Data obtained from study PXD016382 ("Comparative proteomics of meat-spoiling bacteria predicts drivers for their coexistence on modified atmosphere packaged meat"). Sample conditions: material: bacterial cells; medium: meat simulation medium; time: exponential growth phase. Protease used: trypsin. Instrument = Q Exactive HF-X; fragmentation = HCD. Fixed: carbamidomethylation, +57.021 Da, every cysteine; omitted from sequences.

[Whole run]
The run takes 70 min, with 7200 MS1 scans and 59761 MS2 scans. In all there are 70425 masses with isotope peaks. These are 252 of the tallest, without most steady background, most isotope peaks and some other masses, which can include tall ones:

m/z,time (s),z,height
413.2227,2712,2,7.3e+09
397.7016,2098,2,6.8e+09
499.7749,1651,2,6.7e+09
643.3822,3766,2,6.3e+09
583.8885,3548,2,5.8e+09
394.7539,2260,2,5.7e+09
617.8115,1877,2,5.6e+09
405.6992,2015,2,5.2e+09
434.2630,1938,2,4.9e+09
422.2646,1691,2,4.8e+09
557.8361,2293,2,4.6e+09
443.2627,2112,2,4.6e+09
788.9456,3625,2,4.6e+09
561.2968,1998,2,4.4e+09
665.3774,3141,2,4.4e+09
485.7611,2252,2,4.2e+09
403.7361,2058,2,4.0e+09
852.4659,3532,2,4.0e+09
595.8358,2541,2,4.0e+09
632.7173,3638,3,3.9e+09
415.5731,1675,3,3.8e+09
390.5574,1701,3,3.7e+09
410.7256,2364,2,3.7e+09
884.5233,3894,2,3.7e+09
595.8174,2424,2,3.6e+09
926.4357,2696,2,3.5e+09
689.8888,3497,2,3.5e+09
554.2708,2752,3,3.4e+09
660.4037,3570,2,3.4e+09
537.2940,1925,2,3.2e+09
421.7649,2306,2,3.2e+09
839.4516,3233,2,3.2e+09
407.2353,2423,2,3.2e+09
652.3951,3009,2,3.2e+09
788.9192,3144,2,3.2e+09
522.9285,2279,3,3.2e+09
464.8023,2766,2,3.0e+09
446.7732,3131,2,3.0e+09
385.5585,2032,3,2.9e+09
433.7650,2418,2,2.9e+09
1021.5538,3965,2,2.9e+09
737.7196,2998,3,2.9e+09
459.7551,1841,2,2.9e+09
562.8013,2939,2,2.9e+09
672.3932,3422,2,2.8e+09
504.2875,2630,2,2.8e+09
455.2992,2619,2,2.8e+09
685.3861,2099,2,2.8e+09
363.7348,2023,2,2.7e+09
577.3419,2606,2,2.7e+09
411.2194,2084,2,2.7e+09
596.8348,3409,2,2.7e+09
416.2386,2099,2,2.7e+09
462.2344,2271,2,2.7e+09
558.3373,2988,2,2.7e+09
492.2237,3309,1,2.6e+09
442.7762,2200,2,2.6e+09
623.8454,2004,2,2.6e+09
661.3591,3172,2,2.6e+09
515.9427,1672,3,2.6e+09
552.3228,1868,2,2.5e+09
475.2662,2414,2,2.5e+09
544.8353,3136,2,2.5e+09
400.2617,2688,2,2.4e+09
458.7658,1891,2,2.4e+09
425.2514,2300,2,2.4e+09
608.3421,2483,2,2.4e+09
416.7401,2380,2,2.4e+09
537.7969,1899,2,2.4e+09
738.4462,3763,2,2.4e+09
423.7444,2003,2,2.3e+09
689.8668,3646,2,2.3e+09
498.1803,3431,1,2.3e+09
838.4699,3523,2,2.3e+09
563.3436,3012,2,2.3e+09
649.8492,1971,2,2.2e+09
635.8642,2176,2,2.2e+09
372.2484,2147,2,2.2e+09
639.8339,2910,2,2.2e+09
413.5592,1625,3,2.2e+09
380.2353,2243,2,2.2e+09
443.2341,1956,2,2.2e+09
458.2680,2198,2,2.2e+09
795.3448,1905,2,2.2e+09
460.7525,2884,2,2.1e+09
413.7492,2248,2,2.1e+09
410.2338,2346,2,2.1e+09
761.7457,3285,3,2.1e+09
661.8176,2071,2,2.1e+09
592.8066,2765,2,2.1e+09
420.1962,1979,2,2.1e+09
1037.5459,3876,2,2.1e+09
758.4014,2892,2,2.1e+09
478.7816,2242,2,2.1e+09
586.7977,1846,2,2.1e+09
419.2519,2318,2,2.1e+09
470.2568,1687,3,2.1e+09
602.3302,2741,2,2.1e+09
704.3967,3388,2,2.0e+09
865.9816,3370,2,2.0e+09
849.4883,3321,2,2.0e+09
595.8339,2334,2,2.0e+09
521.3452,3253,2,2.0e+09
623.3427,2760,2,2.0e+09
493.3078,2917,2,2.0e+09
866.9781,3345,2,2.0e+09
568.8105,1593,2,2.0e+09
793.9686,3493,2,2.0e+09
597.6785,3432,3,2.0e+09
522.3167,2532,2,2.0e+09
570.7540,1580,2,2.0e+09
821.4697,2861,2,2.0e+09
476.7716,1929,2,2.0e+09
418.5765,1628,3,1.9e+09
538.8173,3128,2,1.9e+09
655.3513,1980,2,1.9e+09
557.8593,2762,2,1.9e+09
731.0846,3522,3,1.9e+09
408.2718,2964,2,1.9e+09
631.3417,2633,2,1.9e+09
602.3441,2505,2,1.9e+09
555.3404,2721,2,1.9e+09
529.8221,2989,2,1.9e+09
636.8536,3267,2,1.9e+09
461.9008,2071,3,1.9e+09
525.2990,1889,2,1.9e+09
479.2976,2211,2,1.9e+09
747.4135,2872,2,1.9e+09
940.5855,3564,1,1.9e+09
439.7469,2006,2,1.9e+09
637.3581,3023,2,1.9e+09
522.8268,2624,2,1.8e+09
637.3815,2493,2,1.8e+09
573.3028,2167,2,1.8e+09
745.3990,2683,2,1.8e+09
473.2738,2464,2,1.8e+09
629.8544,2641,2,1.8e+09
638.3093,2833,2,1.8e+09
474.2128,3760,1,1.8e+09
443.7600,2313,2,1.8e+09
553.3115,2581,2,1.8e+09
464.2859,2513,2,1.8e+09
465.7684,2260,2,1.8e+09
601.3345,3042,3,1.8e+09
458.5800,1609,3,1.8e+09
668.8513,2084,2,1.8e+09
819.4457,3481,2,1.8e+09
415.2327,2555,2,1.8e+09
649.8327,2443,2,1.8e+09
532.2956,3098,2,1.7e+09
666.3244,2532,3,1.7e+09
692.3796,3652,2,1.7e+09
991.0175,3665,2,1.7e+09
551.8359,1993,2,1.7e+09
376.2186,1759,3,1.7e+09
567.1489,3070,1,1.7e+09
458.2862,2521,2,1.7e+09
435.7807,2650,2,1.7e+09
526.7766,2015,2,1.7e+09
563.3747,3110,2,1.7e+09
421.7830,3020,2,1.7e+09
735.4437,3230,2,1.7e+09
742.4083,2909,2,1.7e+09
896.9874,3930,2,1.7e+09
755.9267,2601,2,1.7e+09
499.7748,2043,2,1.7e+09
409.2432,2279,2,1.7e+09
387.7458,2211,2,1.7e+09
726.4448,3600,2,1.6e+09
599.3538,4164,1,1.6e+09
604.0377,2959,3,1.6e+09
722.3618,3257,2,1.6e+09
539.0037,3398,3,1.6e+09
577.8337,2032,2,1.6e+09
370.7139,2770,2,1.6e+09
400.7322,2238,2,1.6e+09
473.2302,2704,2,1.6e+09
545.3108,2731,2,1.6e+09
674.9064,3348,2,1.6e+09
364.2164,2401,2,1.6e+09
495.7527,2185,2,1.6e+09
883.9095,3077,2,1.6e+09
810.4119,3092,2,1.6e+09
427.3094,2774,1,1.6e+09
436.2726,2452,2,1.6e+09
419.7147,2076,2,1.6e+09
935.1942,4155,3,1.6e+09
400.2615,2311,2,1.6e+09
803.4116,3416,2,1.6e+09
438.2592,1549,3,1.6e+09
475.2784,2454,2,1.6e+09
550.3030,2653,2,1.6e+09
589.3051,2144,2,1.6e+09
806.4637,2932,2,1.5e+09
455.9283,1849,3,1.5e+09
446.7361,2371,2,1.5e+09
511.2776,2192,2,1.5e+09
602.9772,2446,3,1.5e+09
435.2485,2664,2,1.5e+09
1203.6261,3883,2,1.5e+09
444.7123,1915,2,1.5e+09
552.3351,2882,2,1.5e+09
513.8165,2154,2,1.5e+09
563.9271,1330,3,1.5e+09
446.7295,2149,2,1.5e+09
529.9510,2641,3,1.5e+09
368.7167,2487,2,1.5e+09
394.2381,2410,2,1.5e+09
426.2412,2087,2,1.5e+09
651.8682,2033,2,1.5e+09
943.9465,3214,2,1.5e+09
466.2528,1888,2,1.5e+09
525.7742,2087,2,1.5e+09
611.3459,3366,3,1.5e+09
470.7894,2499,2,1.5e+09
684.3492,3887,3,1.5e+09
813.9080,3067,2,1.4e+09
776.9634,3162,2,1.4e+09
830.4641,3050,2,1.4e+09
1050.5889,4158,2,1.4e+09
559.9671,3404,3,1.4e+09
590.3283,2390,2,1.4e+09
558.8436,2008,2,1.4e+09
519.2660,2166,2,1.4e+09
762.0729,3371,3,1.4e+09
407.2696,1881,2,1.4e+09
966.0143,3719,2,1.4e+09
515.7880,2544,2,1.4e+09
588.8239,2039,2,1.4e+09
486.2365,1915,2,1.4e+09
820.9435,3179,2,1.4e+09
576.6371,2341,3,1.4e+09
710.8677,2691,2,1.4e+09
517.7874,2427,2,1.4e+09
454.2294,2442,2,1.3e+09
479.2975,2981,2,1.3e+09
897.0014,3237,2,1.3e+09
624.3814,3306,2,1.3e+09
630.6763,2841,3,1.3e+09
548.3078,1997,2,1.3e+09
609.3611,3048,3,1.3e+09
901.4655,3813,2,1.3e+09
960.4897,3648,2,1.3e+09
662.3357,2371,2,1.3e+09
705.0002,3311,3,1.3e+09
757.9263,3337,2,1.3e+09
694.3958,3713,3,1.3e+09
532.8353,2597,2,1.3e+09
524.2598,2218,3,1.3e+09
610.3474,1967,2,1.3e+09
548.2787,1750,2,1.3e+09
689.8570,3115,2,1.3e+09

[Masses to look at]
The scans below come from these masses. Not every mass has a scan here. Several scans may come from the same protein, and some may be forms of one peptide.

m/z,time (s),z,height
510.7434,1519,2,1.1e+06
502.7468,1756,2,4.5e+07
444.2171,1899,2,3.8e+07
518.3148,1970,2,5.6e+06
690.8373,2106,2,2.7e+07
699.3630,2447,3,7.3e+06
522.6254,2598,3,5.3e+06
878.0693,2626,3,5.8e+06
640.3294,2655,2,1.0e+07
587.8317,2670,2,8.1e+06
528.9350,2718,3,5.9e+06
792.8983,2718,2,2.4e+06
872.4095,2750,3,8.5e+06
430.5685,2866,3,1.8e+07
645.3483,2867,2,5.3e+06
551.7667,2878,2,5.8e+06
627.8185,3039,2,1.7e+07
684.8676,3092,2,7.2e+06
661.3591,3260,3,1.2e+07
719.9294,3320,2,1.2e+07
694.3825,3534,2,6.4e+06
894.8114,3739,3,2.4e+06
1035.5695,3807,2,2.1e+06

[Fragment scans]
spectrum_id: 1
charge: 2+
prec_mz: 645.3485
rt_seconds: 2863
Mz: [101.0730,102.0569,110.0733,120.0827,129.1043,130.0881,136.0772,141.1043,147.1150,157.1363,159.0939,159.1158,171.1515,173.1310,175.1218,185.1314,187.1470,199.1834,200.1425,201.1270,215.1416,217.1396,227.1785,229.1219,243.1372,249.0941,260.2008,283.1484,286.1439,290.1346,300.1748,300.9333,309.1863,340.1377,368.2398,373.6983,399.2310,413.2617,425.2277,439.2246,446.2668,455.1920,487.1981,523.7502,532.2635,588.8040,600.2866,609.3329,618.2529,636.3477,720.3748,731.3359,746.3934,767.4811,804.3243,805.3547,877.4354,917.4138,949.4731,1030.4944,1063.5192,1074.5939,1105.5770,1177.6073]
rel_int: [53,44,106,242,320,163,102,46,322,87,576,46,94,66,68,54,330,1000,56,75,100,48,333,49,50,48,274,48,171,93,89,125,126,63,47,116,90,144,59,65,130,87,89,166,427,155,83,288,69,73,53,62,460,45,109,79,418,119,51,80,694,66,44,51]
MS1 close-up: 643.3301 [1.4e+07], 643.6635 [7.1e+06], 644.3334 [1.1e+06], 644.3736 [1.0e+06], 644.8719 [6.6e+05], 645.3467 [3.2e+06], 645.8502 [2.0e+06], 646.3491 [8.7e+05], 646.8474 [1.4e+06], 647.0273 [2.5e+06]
Rank 1: IIWMHYGELK - secure, 99%
From: Teichoic acid ABC transporter ATP-binding protein (CNY62_01045, A0A1D2LZJ6)
Peak identities: imm E at 102.0569; imm H at 110.0733; y1-H2O at 129.1043; y1-NH3 at 130.0881; imm Y at 136.0772; y1 at 147.1150; imm W at 159.0939; a2 at 199.1834; internal-EL-CO at 215.1416; b2 at 227.1785; internal-EL at 243.1372; y2 at 260.2008; internal-IW at 300.1748; y6++ at 373.6983; b3 at 413.2617; y7++ at 439.2246; y4 at 446.2668; internal-WMH at 455.1920; internal-HYGE at 487.1981; y8-NH3++ at 523.7502; y8++ at 532.2635; y9++ at 588.8040; y5 at 609.3329; precursor-H2O++ at 636.3477; y6 at 746.3934; y7 at 877.4354; b8 at 1030.4944; y8 at 1063.5192

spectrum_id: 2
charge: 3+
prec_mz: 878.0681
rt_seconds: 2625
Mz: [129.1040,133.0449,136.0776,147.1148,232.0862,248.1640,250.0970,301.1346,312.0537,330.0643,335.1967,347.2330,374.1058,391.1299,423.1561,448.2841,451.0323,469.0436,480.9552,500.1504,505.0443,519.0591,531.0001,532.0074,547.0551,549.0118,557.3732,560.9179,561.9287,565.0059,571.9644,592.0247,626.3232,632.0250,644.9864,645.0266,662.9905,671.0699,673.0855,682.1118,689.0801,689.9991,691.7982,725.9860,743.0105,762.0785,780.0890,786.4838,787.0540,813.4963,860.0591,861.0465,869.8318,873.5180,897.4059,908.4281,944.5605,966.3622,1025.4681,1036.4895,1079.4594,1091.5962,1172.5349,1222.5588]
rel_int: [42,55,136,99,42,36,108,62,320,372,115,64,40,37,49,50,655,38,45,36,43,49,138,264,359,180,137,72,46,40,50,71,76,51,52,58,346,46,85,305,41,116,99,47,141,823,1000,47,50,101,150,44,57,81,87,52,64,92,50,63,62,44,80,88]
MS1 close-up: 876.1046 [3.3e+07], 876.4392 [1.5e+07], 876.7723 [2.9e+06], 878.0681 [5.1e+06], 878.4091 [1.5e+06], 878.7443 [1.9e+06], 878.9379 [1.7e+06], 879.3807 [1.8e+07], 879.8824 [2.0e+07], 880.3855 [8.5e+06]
Rank 1: YHYDDSGQIN[Deamidated]SMEM[Oxidation]ASTQPITVK - probable, 85%
From: Teichoic acid ABC transporter ATP-binding protein (CNY62_01045, A0A1D2LZJ6)
Peak identities: y1-H2O at 129.1040; imm Y at 136.0776; y1 at 147.1148; b2 at 301.1346; y3 at 347.2330; y5 at 557.3732; y7 at 786.4838; y8 at 873.5180; y9 at 944.5605; b8 at 966.3622; b9 at 1079.4594; y10 at 1091.5962

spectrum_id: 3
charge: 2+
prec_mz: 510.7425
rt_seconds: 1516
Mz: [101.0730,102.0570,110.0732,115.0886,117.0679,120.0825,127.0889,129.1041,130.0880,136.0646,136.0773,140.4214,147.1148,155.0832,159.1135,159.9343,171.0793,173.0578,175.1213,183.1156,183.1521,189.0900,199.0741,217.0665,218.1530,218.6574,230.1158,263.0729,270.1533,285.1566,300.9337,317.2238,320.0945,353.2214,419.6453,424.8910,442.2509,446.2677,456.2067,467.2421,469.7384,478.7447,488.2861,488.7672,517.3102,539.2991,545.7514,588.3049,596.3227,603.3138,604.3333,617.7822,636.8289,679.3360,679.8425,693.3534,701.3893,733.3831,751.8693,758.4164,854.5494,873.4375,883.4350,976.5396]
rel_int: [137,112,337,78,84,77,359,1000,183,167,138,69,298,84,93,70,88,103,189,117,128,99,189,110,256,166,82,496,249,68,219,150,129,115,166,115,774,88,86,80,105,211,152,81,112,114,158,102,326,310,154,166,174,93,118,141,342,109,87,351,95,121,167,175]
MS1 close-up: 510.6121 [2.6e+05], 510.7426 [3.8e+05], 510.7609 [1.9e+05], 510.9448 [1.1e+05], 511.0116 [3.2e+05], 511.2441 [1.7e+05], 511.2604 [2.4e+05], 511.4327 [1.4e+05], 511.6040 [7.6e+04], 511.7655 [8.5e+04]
Rank 1: M[Oxidation]DGPSAEVAK - secure, 99%
From: Teichoic acid ABC transporter ATP-binding protein (CNY62_01045, A0A1D2LZJ6)
Peak identities: imm E at 102.0570; y1-H2O at 129.1041; y1-NH3 at 130.0880; y1 at 147.1148; b2-CH4SO at 199.0741; y2 at 218.1530; b2 at 263.0729; y3 at 317.2238; b3 at 320.0945; y4 at 446.2677; precursor-CH4SO++ at 478.7447; y5 at 517.3102; y6 at 604.3333; y7 at 701.3893; y8 at 758.4164; y9 at 873.4375

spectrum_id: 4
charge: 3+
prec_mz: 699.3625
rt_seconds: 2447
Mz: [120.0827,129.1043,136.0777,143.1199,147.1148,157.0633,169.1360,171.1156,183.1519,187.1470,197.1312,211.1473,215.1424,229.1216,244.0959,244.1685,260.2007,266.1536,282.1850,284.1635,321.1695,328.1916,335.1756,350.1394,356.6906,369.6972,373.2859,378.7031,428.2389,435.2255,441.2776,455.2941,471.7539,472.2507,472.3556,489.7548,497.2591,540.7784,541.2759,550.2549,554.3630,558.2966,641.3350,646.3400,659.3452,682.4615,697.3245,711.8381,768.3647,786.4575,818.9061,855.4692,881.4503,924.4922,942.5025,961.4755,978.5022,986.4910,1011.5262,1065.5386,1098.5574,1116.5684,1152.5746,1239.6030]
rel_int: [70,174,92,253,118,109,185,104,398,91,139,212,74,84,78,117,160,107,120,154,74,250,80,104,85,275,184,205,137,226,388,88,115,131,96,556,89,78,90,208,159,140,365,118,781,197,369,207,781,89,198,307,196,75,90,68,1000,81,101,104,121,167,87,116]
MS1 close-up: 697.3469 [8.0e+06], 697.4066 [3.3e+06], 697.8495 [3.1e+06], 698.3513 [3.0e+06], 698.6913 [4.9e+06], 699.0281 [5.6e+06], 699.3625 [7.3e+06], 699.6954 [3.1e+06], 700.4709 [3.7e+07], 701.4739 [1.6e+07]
Rank 1: KATDAATPVSSSPIAFDSNSK isolated at M+2 - secure, 99%
From: NADH:flavin oxidoreductase/NADH oxidase (yqjM, A0A1D2KKF0)
Peak identities: imm F at 120.0827; y1-H2O at 129.1043; y1 at 147.1148; internal-PV-CO at 169.1360; internal-PI-CO at 183.1519; internal-PV at 197.1312; internal-PI at 211.1473; internal-PIA at 282.1850; b3-NH3 at 284.1635; b7-H2O++ at 321.1695; internal-FDS at 350.1394; b8-H2O++ at 369.6972; b8++ at 378.7031; b9++ at 428.2389; y4 at 435.2255; b10++ at 471.7539; y9++ at 489.7548; y5 at 550.2549; b6 at 558.2966; b7-H2O at 641.3350; b7 at 659.3452; y6 at 697.3245; y7 at 768.3647; b9 at 855.4692; y8 at 881.4503; b10-H2O at 924.4922; b10 at 942.5025; y9-NH3 at 961.4755; y9 at 978.5022; b11-H2O at 1011.5262; y10 at 1065.5386; b12-H2O at 1098.5574; b12 at 1116.5684; y11 at 1152.5746; y12 at 1239.6030

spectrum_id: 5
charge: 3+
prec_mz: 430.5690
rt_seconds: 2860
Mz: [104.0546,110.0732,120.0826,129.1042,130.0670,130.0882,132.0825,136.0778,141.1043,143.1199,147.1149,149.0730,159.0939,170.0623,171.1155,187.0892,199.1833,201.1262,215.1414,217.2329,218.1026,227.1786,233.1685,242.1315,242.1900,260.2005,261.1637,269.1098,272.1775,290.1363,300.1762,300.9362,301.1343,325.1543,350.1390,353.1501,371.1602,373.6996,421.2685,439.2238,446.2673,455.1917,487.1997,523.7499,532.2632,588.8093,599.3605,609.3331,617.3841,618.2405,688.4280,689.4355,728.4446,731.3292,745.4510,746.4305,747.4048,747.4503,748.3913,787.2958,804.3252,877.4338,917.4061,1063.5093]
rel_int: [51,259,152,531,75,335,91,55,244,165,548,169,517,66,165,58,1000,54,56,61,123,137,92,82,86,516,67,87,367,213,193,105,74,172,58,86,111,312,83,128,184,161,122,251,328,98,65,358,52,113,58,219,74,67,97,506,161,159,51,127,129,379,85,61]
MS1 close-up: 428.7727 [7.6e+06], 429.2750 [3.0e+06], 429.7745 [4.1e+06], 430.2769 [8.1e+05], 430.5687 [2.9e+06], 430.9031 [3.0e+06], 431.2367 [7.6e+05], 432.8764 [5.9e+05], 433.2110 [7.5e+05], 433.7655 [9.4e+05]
The same neutral mass as scan 1, in a different charge state and at about the same time. The peaks in common include that scan's y4, y5, y6++, y7, y7++, y8, y8++ and y9++.
Rank 1: IIWMHYGELK - secure, 99%
From: Teichoic acid ABC transporter ATP-binding protein (CNY62_01045, A0A1D2LZJ6)
Peak identities: imm M at 104.0546; imm H at 110.0732; y1-H2O at 129.1042; y1-NH3 at 130.0882; imm Y at 136.0778; y1 at 147.1149; imm W at 159.0939; a2 at 199.1833; b2 at 227.1786; y2-H2O at 242.1900; y2 at 260.2005; internal-MH at 269.1098; internal-IW-CO at 272.1775; internal-IW at 300.1762; internal-HY at 301.1343; internal-YGE at 350.1390; y6++ at 373.6996; y7++ at 439.2238; y4 at 446.2673; internal-WMH at 455.1917; internal-HYGE at 487.1997; y8-NH3++ at 523.7499; y8++ at 532.2632; y9++ at 588.8093; y5 at 609.3331; y7 at 877.4338; y8 at 1063.5093

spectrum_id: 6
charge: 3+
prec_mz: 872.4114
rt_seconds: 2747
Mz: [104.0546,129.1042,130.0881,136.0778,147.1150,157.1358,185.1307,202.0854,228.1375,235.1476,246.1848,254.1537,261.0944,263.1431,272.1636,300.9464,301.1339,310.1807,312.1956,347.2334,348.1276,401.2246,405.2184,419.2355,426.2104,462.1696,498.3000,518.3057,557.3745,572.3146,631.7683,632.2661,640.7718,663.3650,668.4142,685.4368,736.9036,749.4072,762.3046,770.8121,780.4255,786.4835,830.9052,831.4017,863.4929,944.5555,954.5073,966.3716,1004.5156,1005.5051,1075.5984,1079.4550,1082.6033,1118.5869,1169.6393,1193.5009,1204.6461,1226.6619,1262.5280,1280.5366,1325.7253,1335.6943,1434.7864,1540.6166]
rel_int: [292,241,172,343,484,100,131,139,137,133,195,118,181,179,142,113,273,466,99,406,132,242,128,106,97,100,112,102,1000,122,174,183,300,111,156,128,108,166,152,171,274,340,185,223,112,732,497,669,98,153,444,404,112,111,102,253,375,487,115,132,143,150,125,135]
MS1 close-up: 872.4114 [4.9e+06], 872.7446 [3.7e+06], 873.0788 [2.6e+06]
Relative to scan 2, this peptide measures about 16.97 Da lighter. The peaks in common include that scan's b2, b8, b9, y1, y3, y5, y7 and y9.
Rank 1: YHYDDSGQINSMEMASTQPITVK - secure, 99%
From: Teichoic acid ABC transporter ATP-binding protein (CNY62_01045, A0A1D2LZJ6)
Peak identities: imm M at 104.0546; y1-H2O at 129.1042; y1-NH3 at 130.0881; imm Y at 136.0778; y1 at 147.1150; internal-NS at 202.0854; internal-IN at 228.1375; y2 at 246.1848; internal-ME at 261.0944; b2 at 301.1339; internal-PIT at 312.1956; y3 at 347.2334; internal-SME at 348.1276; internal-NSME at 462.1696; y5 at 557.3745; b11-H2O++ at 631.7683; b11-H2O++ 13C at 632.2661; b11++ at 640.7718; y6-NH3 at 668.4142; y6 at 685.4368; b13-NH3++ at 762.3046; b13++ at 770.8121; y7 at 786.4835; y9 at 944.5555; b8 at 966.3716; y10 at 1075.5984; b9 at 1079.4550; b10 at 1193.5009; y11 at 1204.6461; b11-H2O at 1262.5280; b11 at 1280.5366; y12 at 1335.6943; b13 at 1540.6166
Probable co-eluting peptide: AISFVGSKPVGEYVYK, charge 2, m/z 872.48; its peaks: b2 at 185.1307; b3 at 272.1636; y2 at 310.1807; b4 at 419.2355; b5 at 518.3057; y4 at 572.3146; y8 at 954.5073; y9 at 1082.6033; y10 at 1169.6393; y11 at 1226.6619; y12 at 1325.7253; b14 at 1434.7864

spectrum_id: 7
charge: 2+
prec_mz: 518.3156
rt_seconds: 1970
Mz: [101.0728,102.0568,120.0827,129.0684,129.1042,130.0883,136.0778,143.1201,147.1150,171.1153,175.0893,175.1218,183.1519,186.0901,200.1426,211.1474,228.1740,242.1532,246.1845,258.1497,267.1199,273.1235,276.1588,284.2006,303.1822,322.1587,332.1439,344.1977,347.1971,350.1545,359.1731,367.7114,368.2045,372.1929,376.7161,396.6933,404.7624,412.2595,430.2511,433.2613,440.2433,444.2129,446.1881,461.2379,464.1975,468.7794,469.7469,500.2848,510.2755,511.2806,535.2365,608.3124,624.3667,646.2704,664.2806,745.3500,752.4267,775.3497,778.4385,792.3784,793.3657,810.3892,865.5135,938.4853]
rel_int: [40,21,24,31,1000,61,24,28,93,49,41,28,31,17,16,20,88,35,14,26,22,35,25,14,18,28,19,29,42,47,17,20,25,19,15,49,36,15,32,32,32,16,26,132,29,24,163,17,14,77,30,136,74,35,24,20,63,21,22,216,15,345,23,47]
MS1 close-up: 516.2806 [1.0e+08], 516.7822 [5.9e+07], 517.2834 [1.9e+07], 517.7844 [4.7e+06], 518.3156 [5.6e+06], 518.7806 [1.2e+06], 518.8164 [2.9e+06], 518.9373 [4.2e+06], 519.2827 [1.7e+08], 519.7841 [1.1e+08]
Rank 1: VAIQIAHAGR - probable, 90%
From: NADH:flavin oxidoreductase/NADH oxidase (yqjM, A0A1D2KKF0)
Peak identities: imm Q at 101.0728; a2 at 143.1201; b2 at 171.1153; y1 at 175.1218; b3 at 284.2006; y3 at 303.1822; y7-NH3++ at 368.2045; y7++ at 376.7161; b4 at 412.2595; y8++ at 433.2613; y4 at 440.2433; y9++ at 468.7794; y5 at 511.2806; y6 at 624.3667; y7 at 752.4267; y8 at 865.5135

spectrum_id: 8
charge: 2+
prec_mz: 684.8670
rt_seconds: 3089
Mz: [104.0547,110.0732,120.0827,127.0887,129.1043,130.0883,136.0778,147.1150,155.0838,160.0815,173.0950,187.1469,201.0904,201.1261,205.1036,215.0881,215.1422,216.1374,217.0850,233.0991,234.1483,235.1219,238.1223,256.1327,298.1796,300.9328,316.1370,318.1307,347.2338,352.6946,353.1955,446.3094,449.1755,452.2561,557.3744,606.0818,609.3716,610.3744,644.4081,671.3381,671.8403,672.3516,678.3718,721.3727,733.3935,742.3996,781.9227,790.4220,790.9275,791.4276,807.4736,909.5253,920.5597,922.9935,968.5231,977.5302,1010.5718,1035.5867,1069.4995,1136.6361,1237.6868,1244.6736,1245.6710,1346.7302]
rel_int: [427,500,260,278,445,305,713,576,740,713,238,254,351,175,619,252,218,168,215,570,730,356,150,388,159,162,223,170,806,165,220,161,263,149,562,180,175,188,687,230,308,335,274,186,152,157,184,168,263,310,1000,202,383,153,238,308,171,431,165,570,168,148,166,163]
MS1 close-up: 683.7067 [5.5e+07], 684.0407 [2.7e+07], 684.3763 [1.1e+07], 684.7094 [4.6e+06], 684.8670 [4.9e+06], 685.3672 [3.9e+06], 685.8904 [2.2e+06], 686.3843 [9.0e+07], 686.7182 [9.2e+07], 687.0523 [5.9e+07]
Rank 1: MTTDLYSPISIK - secure, 98%
From: NADH:flavin oxidoreductase/NADH oxidase (yqjM, A0A1D2KKF0)
Peak identities: imm M at 104.0547; y1-H2O at 129.1043; y1-NH3 at 130.0883; imm Y at 136.0778; y1 at 147.1150; internal-IS at 201.1261; a2 at 205.1036; b2-H2O at 215.0881; internal-TD at 217.0850; b2 at 233.0991; internal-SPI at 298.1796; b3-H2O at 316.1370; y3 at 347.2338; b4 at 449.1755; y5 at 557.3744; y6 at 644.4081; y7 at 807.4736; y8 at 920.5597; y9 at 1035.5867; y10 at 1136.6361; y11 at 1237.6868

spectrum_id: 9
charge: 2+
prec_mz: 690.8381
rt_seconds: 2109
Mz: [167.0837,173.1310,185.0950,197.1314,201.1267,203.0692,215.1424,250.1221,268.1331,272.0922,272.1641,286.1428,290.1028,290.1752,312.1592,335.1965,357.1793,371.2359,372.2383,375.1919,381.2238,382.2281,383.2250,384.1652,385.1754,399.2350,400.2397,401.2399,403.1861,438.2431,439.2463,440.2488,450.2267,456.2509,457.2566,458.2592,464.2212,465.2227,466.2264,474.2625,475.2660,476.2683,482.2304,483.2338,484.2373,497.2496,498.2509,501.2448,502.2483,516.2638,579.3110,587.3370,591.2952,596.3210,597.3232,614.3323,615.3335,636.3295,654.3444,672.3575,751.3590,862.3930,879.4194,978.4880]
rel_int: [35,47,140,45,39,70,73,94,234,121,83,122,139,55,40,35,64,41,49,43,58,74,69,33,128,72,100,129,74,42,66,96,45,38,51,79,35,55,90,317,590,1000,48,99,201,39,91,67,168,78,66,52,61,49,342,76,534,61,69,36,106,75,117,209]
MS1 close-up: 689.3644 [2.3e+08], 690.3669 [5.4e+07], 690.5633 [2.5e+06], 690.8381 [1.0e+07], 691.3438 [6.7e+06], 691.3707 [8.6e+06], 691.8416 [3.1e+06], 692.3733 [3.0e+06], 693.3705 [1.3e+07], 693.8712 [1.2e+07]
Rank 1: SDSIVQDSVDTSK - secure, 99%
From: Teichoic acid ABC transporter ATP-binding protein (CNY62_01045, A0A1D2LZJ6)
Peak identities: b2 at 203.0692; b3-H2O at 272.0922; b3 at 290.1028; y3 at 335.1965; a4 at 375.1919; b4-H2O at 385.1754; b4 at 403.1861; y4 at 450.2267; internal-IVQD at 456.2509; y6 at 636.3295; y7 at 751.3590; y8-NH3 at 862.3930; y8 at 879.4194; y9 at 978.4880

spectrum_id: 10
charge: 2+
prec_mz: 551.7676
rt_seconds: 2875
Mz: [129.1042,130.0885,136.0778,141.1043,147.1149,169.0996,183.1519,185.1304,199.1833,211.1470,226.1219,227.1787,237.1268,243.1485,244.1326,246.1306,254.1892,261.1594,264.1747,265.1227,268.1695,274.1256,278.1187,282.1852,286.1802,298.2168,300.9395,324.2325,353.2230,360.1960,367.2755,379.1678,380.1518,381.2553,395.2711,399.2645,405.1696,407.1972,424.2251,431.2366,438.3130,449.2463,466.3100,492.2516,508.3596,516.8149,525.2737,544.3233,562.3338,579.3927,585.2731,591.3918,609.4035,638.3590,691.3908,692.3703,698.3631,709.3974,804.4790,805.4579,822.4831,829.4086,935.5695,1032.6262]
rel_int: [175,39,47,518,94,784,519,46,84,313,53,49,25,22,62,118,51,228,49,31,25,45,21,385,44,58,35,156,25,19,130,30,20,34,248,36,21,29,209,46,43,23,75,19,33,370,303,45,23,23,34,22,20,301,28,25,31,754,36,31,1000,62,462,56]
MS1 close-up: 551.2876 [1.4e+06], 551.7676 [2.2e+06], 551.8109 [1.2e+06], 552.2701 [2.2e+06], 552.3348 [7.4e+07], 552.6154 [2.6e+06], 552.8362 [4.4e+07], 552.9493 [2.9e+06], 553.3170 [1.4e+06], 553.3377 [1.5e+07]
Rank 1: CLMLGYSMK - probable, 90%
From: Teichoic acid ABC transporter ATP-binding protein (CNY62_01045, A0A1D2LZJ6)
Peak identities: y1-H2O at 129.1042; y1-NH3 at 130.0885; imm Y at 136.0778; y1 at 147.1149; a2 at 246.1306; b2 at 274.1256; b3 at 405.1696; y5 at 585.2731; y6 at 698.3631; y7 at 829.4086
Probable co-eluting peptide: APILALTYNK, charge 2, m/z 552.33; its peaks: b2 at 169.0996; y2 at 261.1594; b3 at 282.1852; b4 at 395.2711; y3 at 424.2251; b5 at 466.3100; y4 at 525.2737; b6 at 579.3927; y5 at 638.3590; y6 at 709.3974; y7 at 822.4831; y8 at 935.5695; y9 at 1032.6262

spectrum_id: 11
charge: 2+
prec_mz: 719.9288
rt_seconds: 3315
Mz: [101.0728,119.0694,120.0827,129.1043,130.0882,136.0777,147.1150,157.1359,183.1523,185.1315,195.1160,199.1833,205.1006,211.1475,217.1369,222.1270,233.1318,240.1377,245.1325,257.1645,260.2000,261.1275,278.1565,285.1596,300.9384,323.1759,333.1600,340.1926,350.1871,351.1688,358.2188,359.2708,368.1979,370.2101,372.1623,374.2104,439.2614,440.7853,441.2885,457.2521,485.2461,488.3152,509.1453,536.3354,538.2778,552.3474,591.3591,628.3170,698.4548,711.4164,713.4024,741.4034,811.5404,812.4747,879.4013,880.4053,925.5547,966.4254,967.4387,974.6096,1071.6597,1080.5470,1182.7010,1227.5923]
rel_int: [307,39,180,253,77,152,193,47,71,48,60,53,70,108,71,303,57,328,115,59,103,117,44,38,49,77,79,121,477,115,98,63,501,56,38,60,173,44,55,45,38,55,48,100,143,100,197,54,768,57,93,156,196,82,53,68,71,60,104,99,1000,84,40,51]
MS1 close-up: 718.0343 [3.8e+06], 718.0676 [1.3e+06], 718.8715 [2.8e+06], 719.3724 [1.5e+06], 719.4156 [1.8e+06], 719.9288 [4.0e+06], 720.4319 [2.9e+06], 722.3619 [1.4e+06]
Rank 1: [Gln->pyro-Glu]-QKQPYLPLEVIK - secure, 99%
From: Teichoic acid ABC transporter ATP-binding protein (CNY62_01045, A0A1D2LZJ6)
Peak identities: imm Q at 101.0728; y1-H2O at 129.1043; y1-NH3 at 130.0882; imm Y at 136.0777; y1 at 147.1150; internal-LP-CO at 183.1523; internal-LP at 211.1475; b2-H2O at 222.1270; internal-PY-CO at 233.1318; b2 at 240.1377; internal-KQ at 257.1645; y2 at 260.2000; internal-PY at 261.1275; internal-PLE at 340.1926; b3-H2O at 350.1871; b3-NH3 at 351.1688; y3 at 359.2708; b3 at 368.1979; internal-PYL at 374.2104; internal-PLEV at 439.2614; y4 at 488.3152; y9++ at 536.3354; internal-PLEVI at 552.3474; y10-H2O++ at 591.3591; b5 at 628.3170; y6 at 698.4548; precursor-NH3++ at 711.4164; internal-PYLPLE at 713.4024; b6 at 741.4034; y7 at 811.5404; y8 at 974.6096; y9 at 1071.6597; y10-NH3 at 1182.7010

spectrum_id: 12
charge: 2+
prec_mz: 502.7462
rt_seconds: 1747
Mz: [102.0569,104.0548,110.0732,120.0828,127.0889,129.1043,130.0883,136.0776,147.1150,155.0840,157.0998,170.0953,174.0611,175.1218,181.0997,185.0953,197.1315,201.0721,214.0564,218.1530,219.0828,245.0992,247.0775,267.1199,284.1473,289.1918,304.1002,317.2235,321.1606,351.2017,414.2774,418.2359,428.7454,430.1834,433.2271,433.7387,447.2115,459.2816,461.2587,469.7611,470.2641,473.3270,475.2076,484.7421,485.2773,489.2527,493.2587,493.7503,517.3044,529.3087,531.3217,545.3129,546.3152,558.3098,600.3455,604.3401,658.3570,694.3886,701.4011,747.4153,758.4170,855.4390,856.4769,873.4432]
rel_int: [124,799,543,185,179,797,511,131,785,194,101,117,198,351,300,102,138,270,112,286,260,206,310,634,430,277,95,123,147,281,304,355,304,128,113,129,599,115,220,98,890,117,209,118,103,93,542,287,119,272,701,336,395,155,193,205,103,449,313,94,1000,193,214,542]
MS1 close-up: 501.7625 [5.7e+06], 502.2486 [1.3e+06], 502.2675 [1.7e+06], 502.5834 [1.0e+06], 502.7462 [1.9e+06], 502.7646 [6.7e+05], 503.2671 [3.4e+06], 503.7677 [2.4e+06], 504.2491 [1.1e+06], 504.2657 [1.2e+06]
Relative to scan 3, this peptide measures about 15.99 Da lighter. The peaks in common include that scan's y1, y2, y3, y5, y6, y7, y8 and y9. Moved by the same mass: that scan's b2 to 247.0775, b3 to 304.1002.
Rank 1: MDGPSAEVAK - secure, 99%
From: Teichoic acid ABC transporter ATP-binding protein (CNY62_01045, A0A1D2LZJ6)
Peak identities: imm E at 102.0569; imm M at 104.0548; y1-H2O at 129.1043; y1-NH3 at 130.0883; y1 at 147.1150; y2 at 218.1530; a2 at 219.0828; b2 at 247.0775; b3 at 304.1002; y3 at 317.2235; y7++ at 351.2017; y5 at 517.3044; y6 at 604.3401; y7 at 701.4011; y8 at 758.4170; y9-H2O at 855.4390; y9 at 873.4432

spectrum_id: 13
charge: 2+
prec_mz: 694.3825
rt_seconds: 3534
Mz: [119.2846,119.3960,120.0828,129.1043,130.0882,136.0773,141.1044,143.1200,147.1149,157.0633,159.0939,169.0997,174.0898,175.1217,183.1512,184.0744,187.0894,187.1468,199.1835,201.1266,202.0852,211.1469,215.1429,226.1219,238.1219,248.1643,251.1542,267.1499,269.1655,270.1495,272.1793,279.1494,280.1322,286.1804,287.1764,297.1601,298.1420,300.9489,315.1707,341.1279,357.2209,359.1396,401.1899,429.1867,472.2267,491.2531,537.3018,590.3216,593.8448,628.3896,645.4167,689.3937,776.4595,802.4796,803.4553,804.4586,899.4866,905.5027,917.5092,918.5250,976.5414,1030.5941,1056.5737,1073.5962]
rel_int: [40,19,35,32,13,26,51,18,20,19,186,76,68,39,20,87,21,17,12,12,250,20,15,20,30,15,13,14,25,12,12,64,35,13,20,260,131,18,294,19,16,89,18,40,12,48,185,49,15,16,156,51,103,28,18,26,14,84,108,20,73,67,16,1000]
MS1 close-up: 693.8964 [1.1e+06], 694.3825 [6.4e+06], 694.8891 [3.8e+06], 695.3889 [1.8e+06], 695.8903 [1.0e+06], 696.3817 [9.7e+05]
Rank 1: NSIPAEMPLFLR - secure, 99%
From: NADH:flavin oxidoreductase/NADH oxidase (yqjM, A0A1D2KKF0)
Peak identities: imm F at 120.0828; internal-PA-CO at 141.1044; internal-PA at 169.0997; a2 at 174.0898; y1 at 175.1217; internal-IP-CO at 183.1512; b2-H2O at 184.0744; internal-SI at 201.1266; b2 at 202.0852; internal-IP at 211.1469; a3 at 287.1764; b3-H2O at 297.1601; b3-NH3 at 298.1420; b3 at 315.1707; internal-PAEM at 429.1867; y9++ at 537.3018; y10++ at 593.8448; y5-NH3 at 628.3896; y5 at 645.4167; y6 at 776.4595; y7 at 905.5027; y8 at 976.5414; y9-NH3 at 1056.5737; y9 at 1073.5962

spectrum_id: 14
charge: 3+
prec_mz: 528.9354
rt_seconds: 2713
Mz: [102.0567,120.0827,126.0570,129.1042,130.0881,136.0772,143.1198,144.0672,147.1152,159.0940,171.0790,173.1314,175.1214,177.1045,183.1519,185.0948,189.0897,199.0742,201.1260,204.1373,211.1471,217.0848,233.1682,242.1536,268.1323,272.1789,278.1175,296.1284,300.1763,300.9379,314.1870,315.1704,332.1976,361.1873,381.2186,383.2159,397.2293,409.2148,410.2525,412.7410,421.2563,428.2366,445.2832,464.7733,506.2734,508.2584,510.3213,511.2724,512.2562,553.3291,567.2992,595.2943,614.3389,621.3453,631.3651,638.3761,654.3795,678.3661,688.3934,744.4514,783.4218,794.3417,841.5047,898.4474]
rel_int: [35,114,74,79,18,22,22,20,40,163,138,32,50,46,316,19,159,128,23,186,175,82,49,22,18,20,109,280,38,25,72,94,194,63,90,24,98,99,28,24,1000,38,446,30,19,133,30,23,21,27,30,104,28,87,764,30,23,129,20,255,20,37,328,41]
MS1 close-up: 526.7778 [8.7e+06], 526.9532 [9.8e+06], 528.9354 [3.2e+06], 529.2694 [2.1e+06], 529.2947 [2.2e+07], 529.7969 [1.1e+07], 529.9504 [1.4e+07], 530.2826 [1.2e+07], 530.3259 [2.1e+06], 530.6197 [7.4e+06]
Rank 1: SDKYGENLGLFGER - probable, 90%
From: NADH:flavin oxidoreductase/NADH oxidase (yqjM, A0A1D2KKF0)
Peak identities: imm E at 102.0567; imm F at 120.0827; imm Y at 136.0772; y1 at 175.1214; y3 at 361.1873; y4 at 508.2584; y5 at 621.3453; y6 at 678.3661; b7 at 794.3417
Probable co-eluting peptide: ESPLWLQGK, charge 2, m/z 529.29; its peaks: y1 at 147.1152; y2 at 204.1373; b2 at 217.0848; y3 at 332.1976; y4 at 445.2832; y5 at 631.3651; y6 at 744.4514; y7 at 841.5047

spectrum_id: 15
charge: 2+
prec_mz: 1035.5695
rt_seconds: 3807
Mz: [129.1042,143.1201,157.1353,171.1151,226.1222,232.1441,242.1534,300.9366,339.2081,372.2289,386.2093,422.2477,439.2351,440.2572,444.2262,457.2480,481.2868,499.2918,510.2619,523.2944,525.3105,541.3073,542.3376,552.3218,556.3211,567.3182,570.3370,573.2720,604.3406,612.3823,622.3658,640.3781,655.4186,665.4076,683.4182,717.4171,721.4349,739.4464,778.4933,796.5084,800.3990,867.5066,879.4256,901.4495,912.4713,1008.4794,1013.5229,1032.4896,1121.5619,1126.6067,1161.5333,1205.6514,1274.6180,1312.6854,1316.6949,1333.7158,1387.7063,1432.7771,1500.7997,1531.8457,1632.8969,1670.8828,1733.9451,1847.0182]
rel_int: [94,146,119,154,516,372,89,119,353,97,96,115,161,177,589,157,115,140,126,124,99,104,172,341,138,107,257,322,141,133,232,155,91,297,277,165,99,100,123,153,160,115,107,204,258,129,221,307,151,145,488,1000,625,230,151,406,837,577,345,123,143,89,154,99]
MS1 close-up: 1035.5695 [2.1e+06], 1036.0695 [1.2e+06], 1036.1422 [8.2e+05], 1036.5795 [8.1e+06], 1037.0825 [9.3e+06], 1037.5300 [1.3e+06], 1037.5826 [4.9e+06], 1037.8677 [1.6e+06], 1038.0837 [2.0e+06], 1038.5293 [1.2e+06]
Rank 1: AIGGTGLIIIEMTNIEPDGR - secure, 99%
From: NADH:flavin oxidoreductase/NADH oxidase (yqjM, A0A1D2KKF0)
Peak identities: internal-IG-CO at 143.1201; a2 at 157.1353; internal-IG at 171.1151; y2 at 232.1441; b3 at 242.1534; b6-H2O at 439.2351; y4 at 444.2262; b6 at 457.2480; a7 at 542.3376; b7-H2O at 552.3218; b7 at 570.3370; y5 at 573.2720; a8 at 655.4186; b8-H2O at 665.4076; b8 at 683.4182; b9-H2O at 778.4933; b9 at 796.5084; y7 at 800.3990; y8 at 901.4495; y9 at 1032.4896; y10 at 1161.5333; y11 at 1274.6180; y12 at 1387.7063; y13 at 1500.7997; y15 at 1670.8828
Probable co-eluting peptide: ELGIDMVWLTPMQPSPQK, charge 2, m/z 1035.54; its peaks: y3 at 372.2289; y8 at 912.4713; y9 at 1013.5229; y10 at 1126.6067; y11 at 1312.6854

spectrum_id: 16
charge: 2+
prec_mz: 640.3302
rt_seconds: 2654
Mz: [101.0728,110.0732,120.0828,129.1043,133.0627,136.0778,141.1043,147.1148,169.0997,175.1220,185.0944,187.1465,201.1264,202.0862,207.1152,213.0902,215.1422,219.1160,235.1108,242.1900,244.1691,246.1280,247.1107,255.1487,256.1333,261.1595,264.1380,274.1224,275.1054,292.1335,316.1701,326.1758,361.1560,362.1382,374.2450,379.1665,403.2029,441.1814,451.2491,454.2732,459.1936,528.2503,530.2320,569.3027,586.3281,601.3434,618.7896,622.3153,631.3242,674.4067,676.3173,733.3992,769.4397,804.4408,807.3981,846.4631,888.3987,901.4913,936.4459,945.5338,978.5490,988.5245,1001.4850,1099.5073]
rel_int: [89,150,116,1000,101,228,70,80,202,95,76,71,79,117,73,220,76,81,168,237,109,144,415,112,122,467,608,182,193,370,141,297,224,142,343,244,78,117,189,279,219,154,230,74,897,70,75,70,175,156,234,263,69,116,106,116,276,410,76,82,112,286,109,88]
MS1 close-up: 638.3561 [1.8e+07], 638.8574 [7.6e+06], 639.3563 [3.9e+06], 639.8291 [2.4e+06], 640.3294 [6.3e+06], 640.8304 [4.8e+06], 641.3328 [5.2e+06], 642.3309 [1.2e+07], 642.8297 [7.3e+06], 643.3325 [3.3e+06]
Rank 1: QYSPAFPDIKN - secure, 99%
From: NADH:flavin oxidoreductase/NADH oxidase (yqjM, A0A1D2KKF0)
Peak identities: a1 at 101.0728; imm F at 120.0828; y1 at 133.0627; imm Y at 136.0778; internal-PA-CO at 141.1043; internal-PA at 169.0997; internal-SP at 185.0944; internal-PD at 213.0902; internal-AF at 219.1160; internal-IK at 242.1900; internal-SPA at 256.1333; y2 at 261.1595; a2 at 264.1380; b2-H2O at 274.1224; b2-NH3 at 275.1054; b2 at 292.1335; internal-PAF at 316.1701; internal-PDI at 326.1758; b3-H2O at 361.1560; b3-NH3 at 362.1382; y3 at 374.2450; b3 at 379.1665; internal-SPAF at 403.2029; y8++ at 451.2491; internal-PDIK at 454.2732; b4-NH3 at 459.1936; internal-PAFPD at 528.2503; b5-NH3 at 530.2320; y5-NH3 at 569.3027; y5 at 586.3281; precursor-H2O++ at 631.3242; b6-H2O at 676.3173; y6 at 733.3992; y7 at 804.4408; b8-H2O at 888.3987; y8 at 901.4913; y9 at 988.5245; b9-H2O at 1001.4850

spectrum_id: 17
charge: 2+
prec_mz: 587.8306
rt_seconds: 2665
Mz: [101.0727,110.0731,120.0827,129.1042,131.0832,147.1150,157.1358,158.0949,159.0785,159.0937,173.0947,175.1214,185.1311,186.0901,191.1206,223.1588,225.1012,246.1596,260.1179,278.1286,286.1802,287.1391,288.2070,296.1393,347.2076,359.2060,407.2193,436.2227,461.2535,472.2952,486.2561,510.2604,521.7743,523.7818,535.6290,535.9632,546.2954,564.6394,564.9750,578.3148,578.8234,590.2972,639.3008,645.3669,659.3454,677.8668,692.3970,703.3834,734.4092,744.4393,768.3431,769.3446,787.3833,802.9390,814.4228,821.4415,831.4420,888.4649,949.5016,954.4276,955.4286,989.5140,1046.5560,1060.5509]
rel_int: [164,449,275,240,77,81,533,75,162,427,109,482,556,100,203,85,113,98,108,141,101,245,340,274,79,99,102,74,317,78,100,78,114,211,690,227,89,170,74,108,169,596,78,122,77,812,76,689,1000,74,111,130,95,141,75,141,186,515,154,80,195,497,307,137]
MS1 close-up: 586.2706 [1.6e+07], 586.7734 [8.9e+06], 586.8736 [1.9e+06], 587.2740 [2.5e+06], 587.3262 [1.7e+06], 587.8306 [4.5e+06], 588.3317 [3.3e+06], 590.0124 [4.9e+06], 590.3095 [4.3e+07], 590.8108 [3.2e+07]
Rank 1: KPQEFWALR - secure, 99%
From: Teichoic acid ABC transporter ATP-binding protein (CNY62_01045, A0A1D2LZJ6)
Peak identities: imm Q at 101.0727; imm F at 120.0827; y1-NH3 at 158.0949; imm W at 159.0937; y1 at 175.1214; y2 at 288.2070; y8++ at 523.7818; precursor-H2O++ at 578.8234; y5 at 692.3970; y6 at 821.4415; y7 at 949.5016; y8 at 1046.5560

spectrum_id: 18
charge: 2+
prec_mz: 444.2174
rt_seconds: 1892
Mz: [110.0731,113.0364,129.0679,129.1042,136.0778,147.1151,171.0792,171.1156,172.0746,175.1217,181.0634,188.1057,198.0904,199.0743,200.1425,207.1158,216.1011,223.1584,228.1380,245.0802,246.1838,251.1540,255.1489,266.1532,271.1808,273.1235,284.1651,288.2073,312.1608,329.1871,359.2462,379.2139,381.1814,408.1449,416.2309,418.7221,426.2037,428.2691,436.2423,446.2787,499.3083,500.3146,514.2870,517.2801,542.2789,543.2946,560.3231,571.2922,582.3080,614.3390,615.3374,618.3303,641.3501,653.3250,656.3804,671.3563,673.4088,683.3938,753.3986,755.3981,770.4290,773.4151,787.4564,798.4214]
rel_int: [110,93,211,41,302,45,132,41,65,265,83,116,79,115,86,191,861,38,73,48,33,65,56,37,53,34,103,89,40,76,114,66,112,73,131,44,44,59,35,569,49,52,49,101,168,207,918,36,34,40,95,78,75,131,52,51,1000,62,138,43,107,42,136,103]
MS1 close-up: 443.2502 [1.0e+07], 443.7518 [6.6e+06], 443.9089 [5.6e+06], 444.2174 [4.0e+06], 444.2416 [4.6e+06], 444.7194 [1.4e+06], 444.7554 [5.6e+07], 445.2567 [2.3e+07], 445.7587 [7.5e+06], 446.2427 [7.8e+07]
Rank 1: AYDEYVK - probable, 90%
From: Teichoic acid ABC transporter ATP-binding protein (CNY62_01045, A0A1D2LZJ6)
Peak identities: imm Y at 136.0778; y1 at 147.1151; a2 at 207.1158; y2 at 246.1838; y5 at 653.3250

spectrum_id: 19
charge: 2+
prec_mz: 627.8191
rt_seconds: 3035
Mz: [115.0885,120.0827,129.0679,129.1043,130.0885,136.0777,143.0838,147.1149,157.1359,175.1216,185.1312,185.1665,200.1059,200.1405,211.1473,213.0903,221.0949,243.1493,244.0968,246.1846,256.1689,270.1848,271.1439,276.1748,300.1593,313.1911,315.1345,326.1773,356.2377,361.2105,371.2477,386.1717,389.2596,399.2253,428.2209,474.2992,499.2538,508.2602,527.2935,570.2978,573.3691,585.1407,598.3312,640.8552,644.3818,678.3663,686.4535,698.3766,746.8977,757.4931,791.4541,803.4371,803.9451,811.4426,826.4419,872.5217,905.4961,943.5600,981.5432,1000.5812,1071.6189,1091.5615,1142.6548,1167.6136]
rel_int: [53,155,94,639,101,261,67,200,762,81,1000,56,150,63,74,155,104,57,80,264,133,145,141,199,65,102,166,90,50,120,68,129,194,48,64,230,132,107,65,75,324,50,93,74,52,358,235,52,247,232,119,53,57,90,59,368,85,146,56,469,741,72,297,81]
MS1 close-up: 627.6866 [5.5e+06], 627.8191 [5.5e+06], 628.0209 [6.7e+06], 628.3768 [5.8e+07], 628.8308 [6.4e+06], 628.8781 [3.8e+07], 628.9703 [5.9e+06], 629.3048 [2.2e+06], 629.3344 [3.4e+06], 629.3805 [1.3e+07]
Relative to scan 14, this peptide measures about 330.16 Da lighter. Shared peaks include scan 14's y1, y4 and y6.
Rank 1: YGENLGLFGER - probable, 90%
From: NADH:flavin oxidoreductase/NADH oxidase (yqjM, A0A1D2KKF0)
Peak identities: imm F at 120.0827; imm Y at 136.0777; y1 at 175.1216; b2 at 221.0949; y4 at 508.2602; y6 at 678.3663; y7 at 791.4541; y8 at 905.4961; y10 at 1091.5615
Probable co-eluting peptide: FKLPDIGEGIHEGEIVK, charge 3, m/z 627.69; its peaks: y1 at 147.1149; y2 at 246.1846; b2 at 276.1748; b3 at 389.2596; y7 at 811.4426; y9 at 981.5432; y11 at 1167.6136

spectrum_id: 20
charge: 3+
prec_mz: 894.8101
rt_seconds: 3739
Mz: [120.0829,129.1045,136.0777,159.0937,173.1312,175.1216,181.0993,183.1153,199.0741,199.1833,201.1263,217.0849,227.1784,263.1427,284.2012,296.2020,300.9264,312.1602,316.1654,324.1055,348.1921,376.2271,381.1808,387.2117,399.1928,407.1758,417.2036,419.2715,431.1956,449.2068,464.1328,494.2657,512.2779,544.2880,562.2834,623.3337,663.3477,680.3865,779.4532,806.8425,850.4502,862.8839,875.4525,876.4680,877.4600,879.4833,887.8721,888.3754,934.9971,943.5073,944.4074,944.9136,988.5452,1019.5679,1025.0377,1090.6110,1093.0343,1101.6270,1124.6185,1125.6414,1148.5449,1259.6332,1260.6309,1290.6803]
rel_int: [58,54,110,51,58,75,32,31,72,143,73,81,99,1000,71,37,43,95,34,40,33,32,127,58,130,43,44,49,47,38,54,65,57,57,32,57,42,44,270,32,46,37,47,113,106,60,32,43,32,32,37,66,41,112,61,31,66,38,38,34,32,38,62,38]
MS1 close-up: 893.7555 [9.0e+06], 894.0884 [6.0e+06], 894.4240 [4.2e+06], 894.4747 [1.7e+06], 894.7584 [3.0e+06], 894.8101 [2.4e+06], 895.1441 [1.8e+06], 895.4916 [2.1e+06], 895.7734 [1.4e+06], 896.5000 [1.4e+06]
Rank 1: LIGYWYQGVNDTAVILSHGFVSNK isolated at M+1 - probable, 90%
From: Serine aminopeptidase S33 domain-containing protein (BTBSAS_10109, A0A2X0QBM5)
Peak identities: imm F at 120.0829; y1-H2O at 129.1045; imm Y at 136.0777; imm W at 159.0937; a2 at 199.1833; b2 at 227.1784; b3 at 284.2012; y3 at 348.1921; y8 at 875.4525; y17++ at 879.4833; y18-NH3++ at 934.9971; y18++ at 943.5073; y9 at 988.5452; y19++ at 1025.0377; y10 at 1101.6270; b23-NH3++ at 1259.6332

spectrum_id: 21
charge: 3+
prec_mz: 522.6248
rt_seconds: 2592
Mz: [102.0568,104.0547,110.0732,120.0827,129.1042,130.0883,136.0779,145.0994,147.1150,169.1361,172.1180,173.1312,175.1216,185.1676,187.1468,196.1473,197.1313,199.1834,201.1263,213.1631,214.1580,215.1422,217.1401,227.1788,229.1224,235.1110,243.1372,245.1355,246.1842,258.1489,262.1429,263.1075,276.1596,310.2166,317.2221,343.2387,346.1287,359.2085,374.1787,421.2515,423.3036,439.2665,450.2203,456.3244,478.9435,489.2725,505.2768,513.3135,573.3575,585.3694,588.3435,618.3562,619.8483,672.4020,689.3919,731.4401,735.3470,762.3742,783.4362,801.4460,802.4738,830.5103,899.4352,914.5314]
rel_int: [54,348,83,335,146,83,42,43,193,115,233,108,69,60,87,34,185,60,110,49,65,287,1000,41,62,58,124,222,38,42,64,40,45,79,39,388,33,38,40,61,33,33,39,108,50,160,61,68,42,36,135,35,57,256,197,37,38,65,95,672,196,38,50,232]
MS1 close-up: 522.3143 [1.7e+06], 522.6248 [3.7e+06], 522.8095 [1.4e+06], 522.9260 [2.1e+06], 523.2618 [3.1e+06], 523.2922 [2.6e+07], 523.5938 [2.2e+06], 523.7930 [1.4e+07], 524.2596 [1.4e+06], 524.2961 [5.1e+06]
Rank 1: MPVLIIHGTQAEEK - probable, 90%
From: Serine aminopeptidase S33 domain-containing protein (BTBSAS_10109, A0A2X0QBM5)
Peak identities: imm E at 102.0568; imm M at 104.0547; imm H at 110.0732; y1-H2O at 129.1042; y1-NH3 at 130.0883; y1 at 147.1150; y2-H2O at 258.1489; y2 at 276.1596; y8++ at 450.2203; y13+++ at 478.9435; y11++ at 619.8483; y7 at 762.3742; precursor++ at 783.4362; y8 at 899.4352
Probable co-eluting peptide: MLESELPVK, charge 2, m/z 523.29; its peaks: b2 at 245.1355; y2 at 246.1842; y3 at 343.2387; b3 at 374.1787; y4 at 456.3244; y5 at 585.3694; y6 at 672.4020; y7 at 801.4460; y8 at 914.5314

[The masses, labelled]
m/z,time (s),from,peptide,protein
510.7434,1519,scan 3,M[Oxidation]DGPSAEVAK,Teichoic acid ABC transporter ATP-binding protein (A0A1D2LZJ6)
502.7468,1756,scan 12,MDGPSAEVAK,Teichoic acid ABC transporter ATP-binding protein (A0A1D2LZJ6)
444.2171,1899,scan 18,AYDEYVK,Teichoic acid ABC transporter ATP-binding protein (A0A1D2LZJ6)
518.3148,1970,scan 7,VAIQIAHAGR,yqjM
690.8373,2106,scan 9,SDSIVQDSVDTSK,Teichoic acid ABC transporter ATP-binding protein (A0A1D2LZJ6)
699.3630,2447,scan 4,KATDAATPVSSSPIAFDSNSK isolated at M+2,yqjM
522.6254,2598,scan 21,MPVLIIHGTQAEEK,Serine aminopeptidase S33 domain-containing protein (A0A2X0QBM5)
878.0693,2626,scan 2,YHYDDSGQIN[Deamidated]SMEM[Oxidation]ASTQPITVK,Teichoic acid ABC transporter ATP-binding protein (A0A1D2LZJ6)
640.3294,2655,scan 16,QYSPAFPDIKN,yqjM
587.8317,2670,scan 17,KPQEFWALR,Teichoic acid ABC transporter ATP-binding protein (A0A1D2LZJ6)
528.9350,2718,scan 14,SDKYGENLGLFGER,yqjM
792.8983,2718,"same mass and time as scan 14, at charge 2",SDKYGENLGLFGER,yqjM
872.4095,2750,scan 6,YHYDDSGQINSMEMASTQPITVK,Teichoic acid ABC transporter ATP-binding protein (A0A1D2LZJ6)
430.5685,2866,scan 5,IIWMHYGELK,Teichoic acid ABC transporter ATP-binding protein (A0A1D2LZJ6)
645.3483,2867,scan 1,IIWMHYGELK,Teichoic acid ABC transporter ATP-binding protein (A0A1D2LZJ6)
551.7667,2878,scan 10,CLMLGYSMK,Teichoic acid ABC transporter ATP-binding protein (A0A1D2LZJ6)
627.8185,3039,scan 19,YGENLGLFGER,yqjM
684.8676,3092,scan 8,MTTDLYSPISIK,yqjM
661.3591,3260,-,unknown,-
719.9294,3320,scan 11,[Gln->pyro-Glu]-QKQPYLPLEVIK,Teichoic acid ABC transporter ATP-binding protein (A0A1D2LZJ6)
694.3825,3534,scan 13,NSIPAEMPLFLR,yqjM
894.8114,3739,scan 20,LIGYWYQGVNDTAVILSHGFVSNK isolated at M+1,Serine aminopeptidase S33 domain-containing protein (A0A2X0QBM5)
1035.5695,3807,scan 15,AIGGTGLIIIEMTNIEPDGR,yqjM

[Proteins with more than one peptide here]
- Scans 1, 2, 3, 5, 6, 9, 10, 11, 12, 17 and 18: 8 peptides of Teichoic acid ABC transporter ATP-binding protein (CNY62_01045, A0A1D2LZJ6). These scans cover residues 33-41, 110-118, 213-239, 260-271, 410-422 and 473-495 of its 534 residues.
- Scans 4, 7, 8, 13, 14, 15, 16 and 19: 8 peptides of NADH:flavin oxidoreductase/NADH oxidase (yqjM, A0A1D2KKF0). These scans cover residues 1-12, 49-68, 99-129, 183-196, 203-214 and 336-346 of its 346 residues.
- Scans 20 and 21: 2 peptides of Serine aminopeptidase S33 domain-containing protein (BTBSAS_10109, A0A2X0QBM5). These scans cover residues 14-37 and 189-202 of its 260 residues.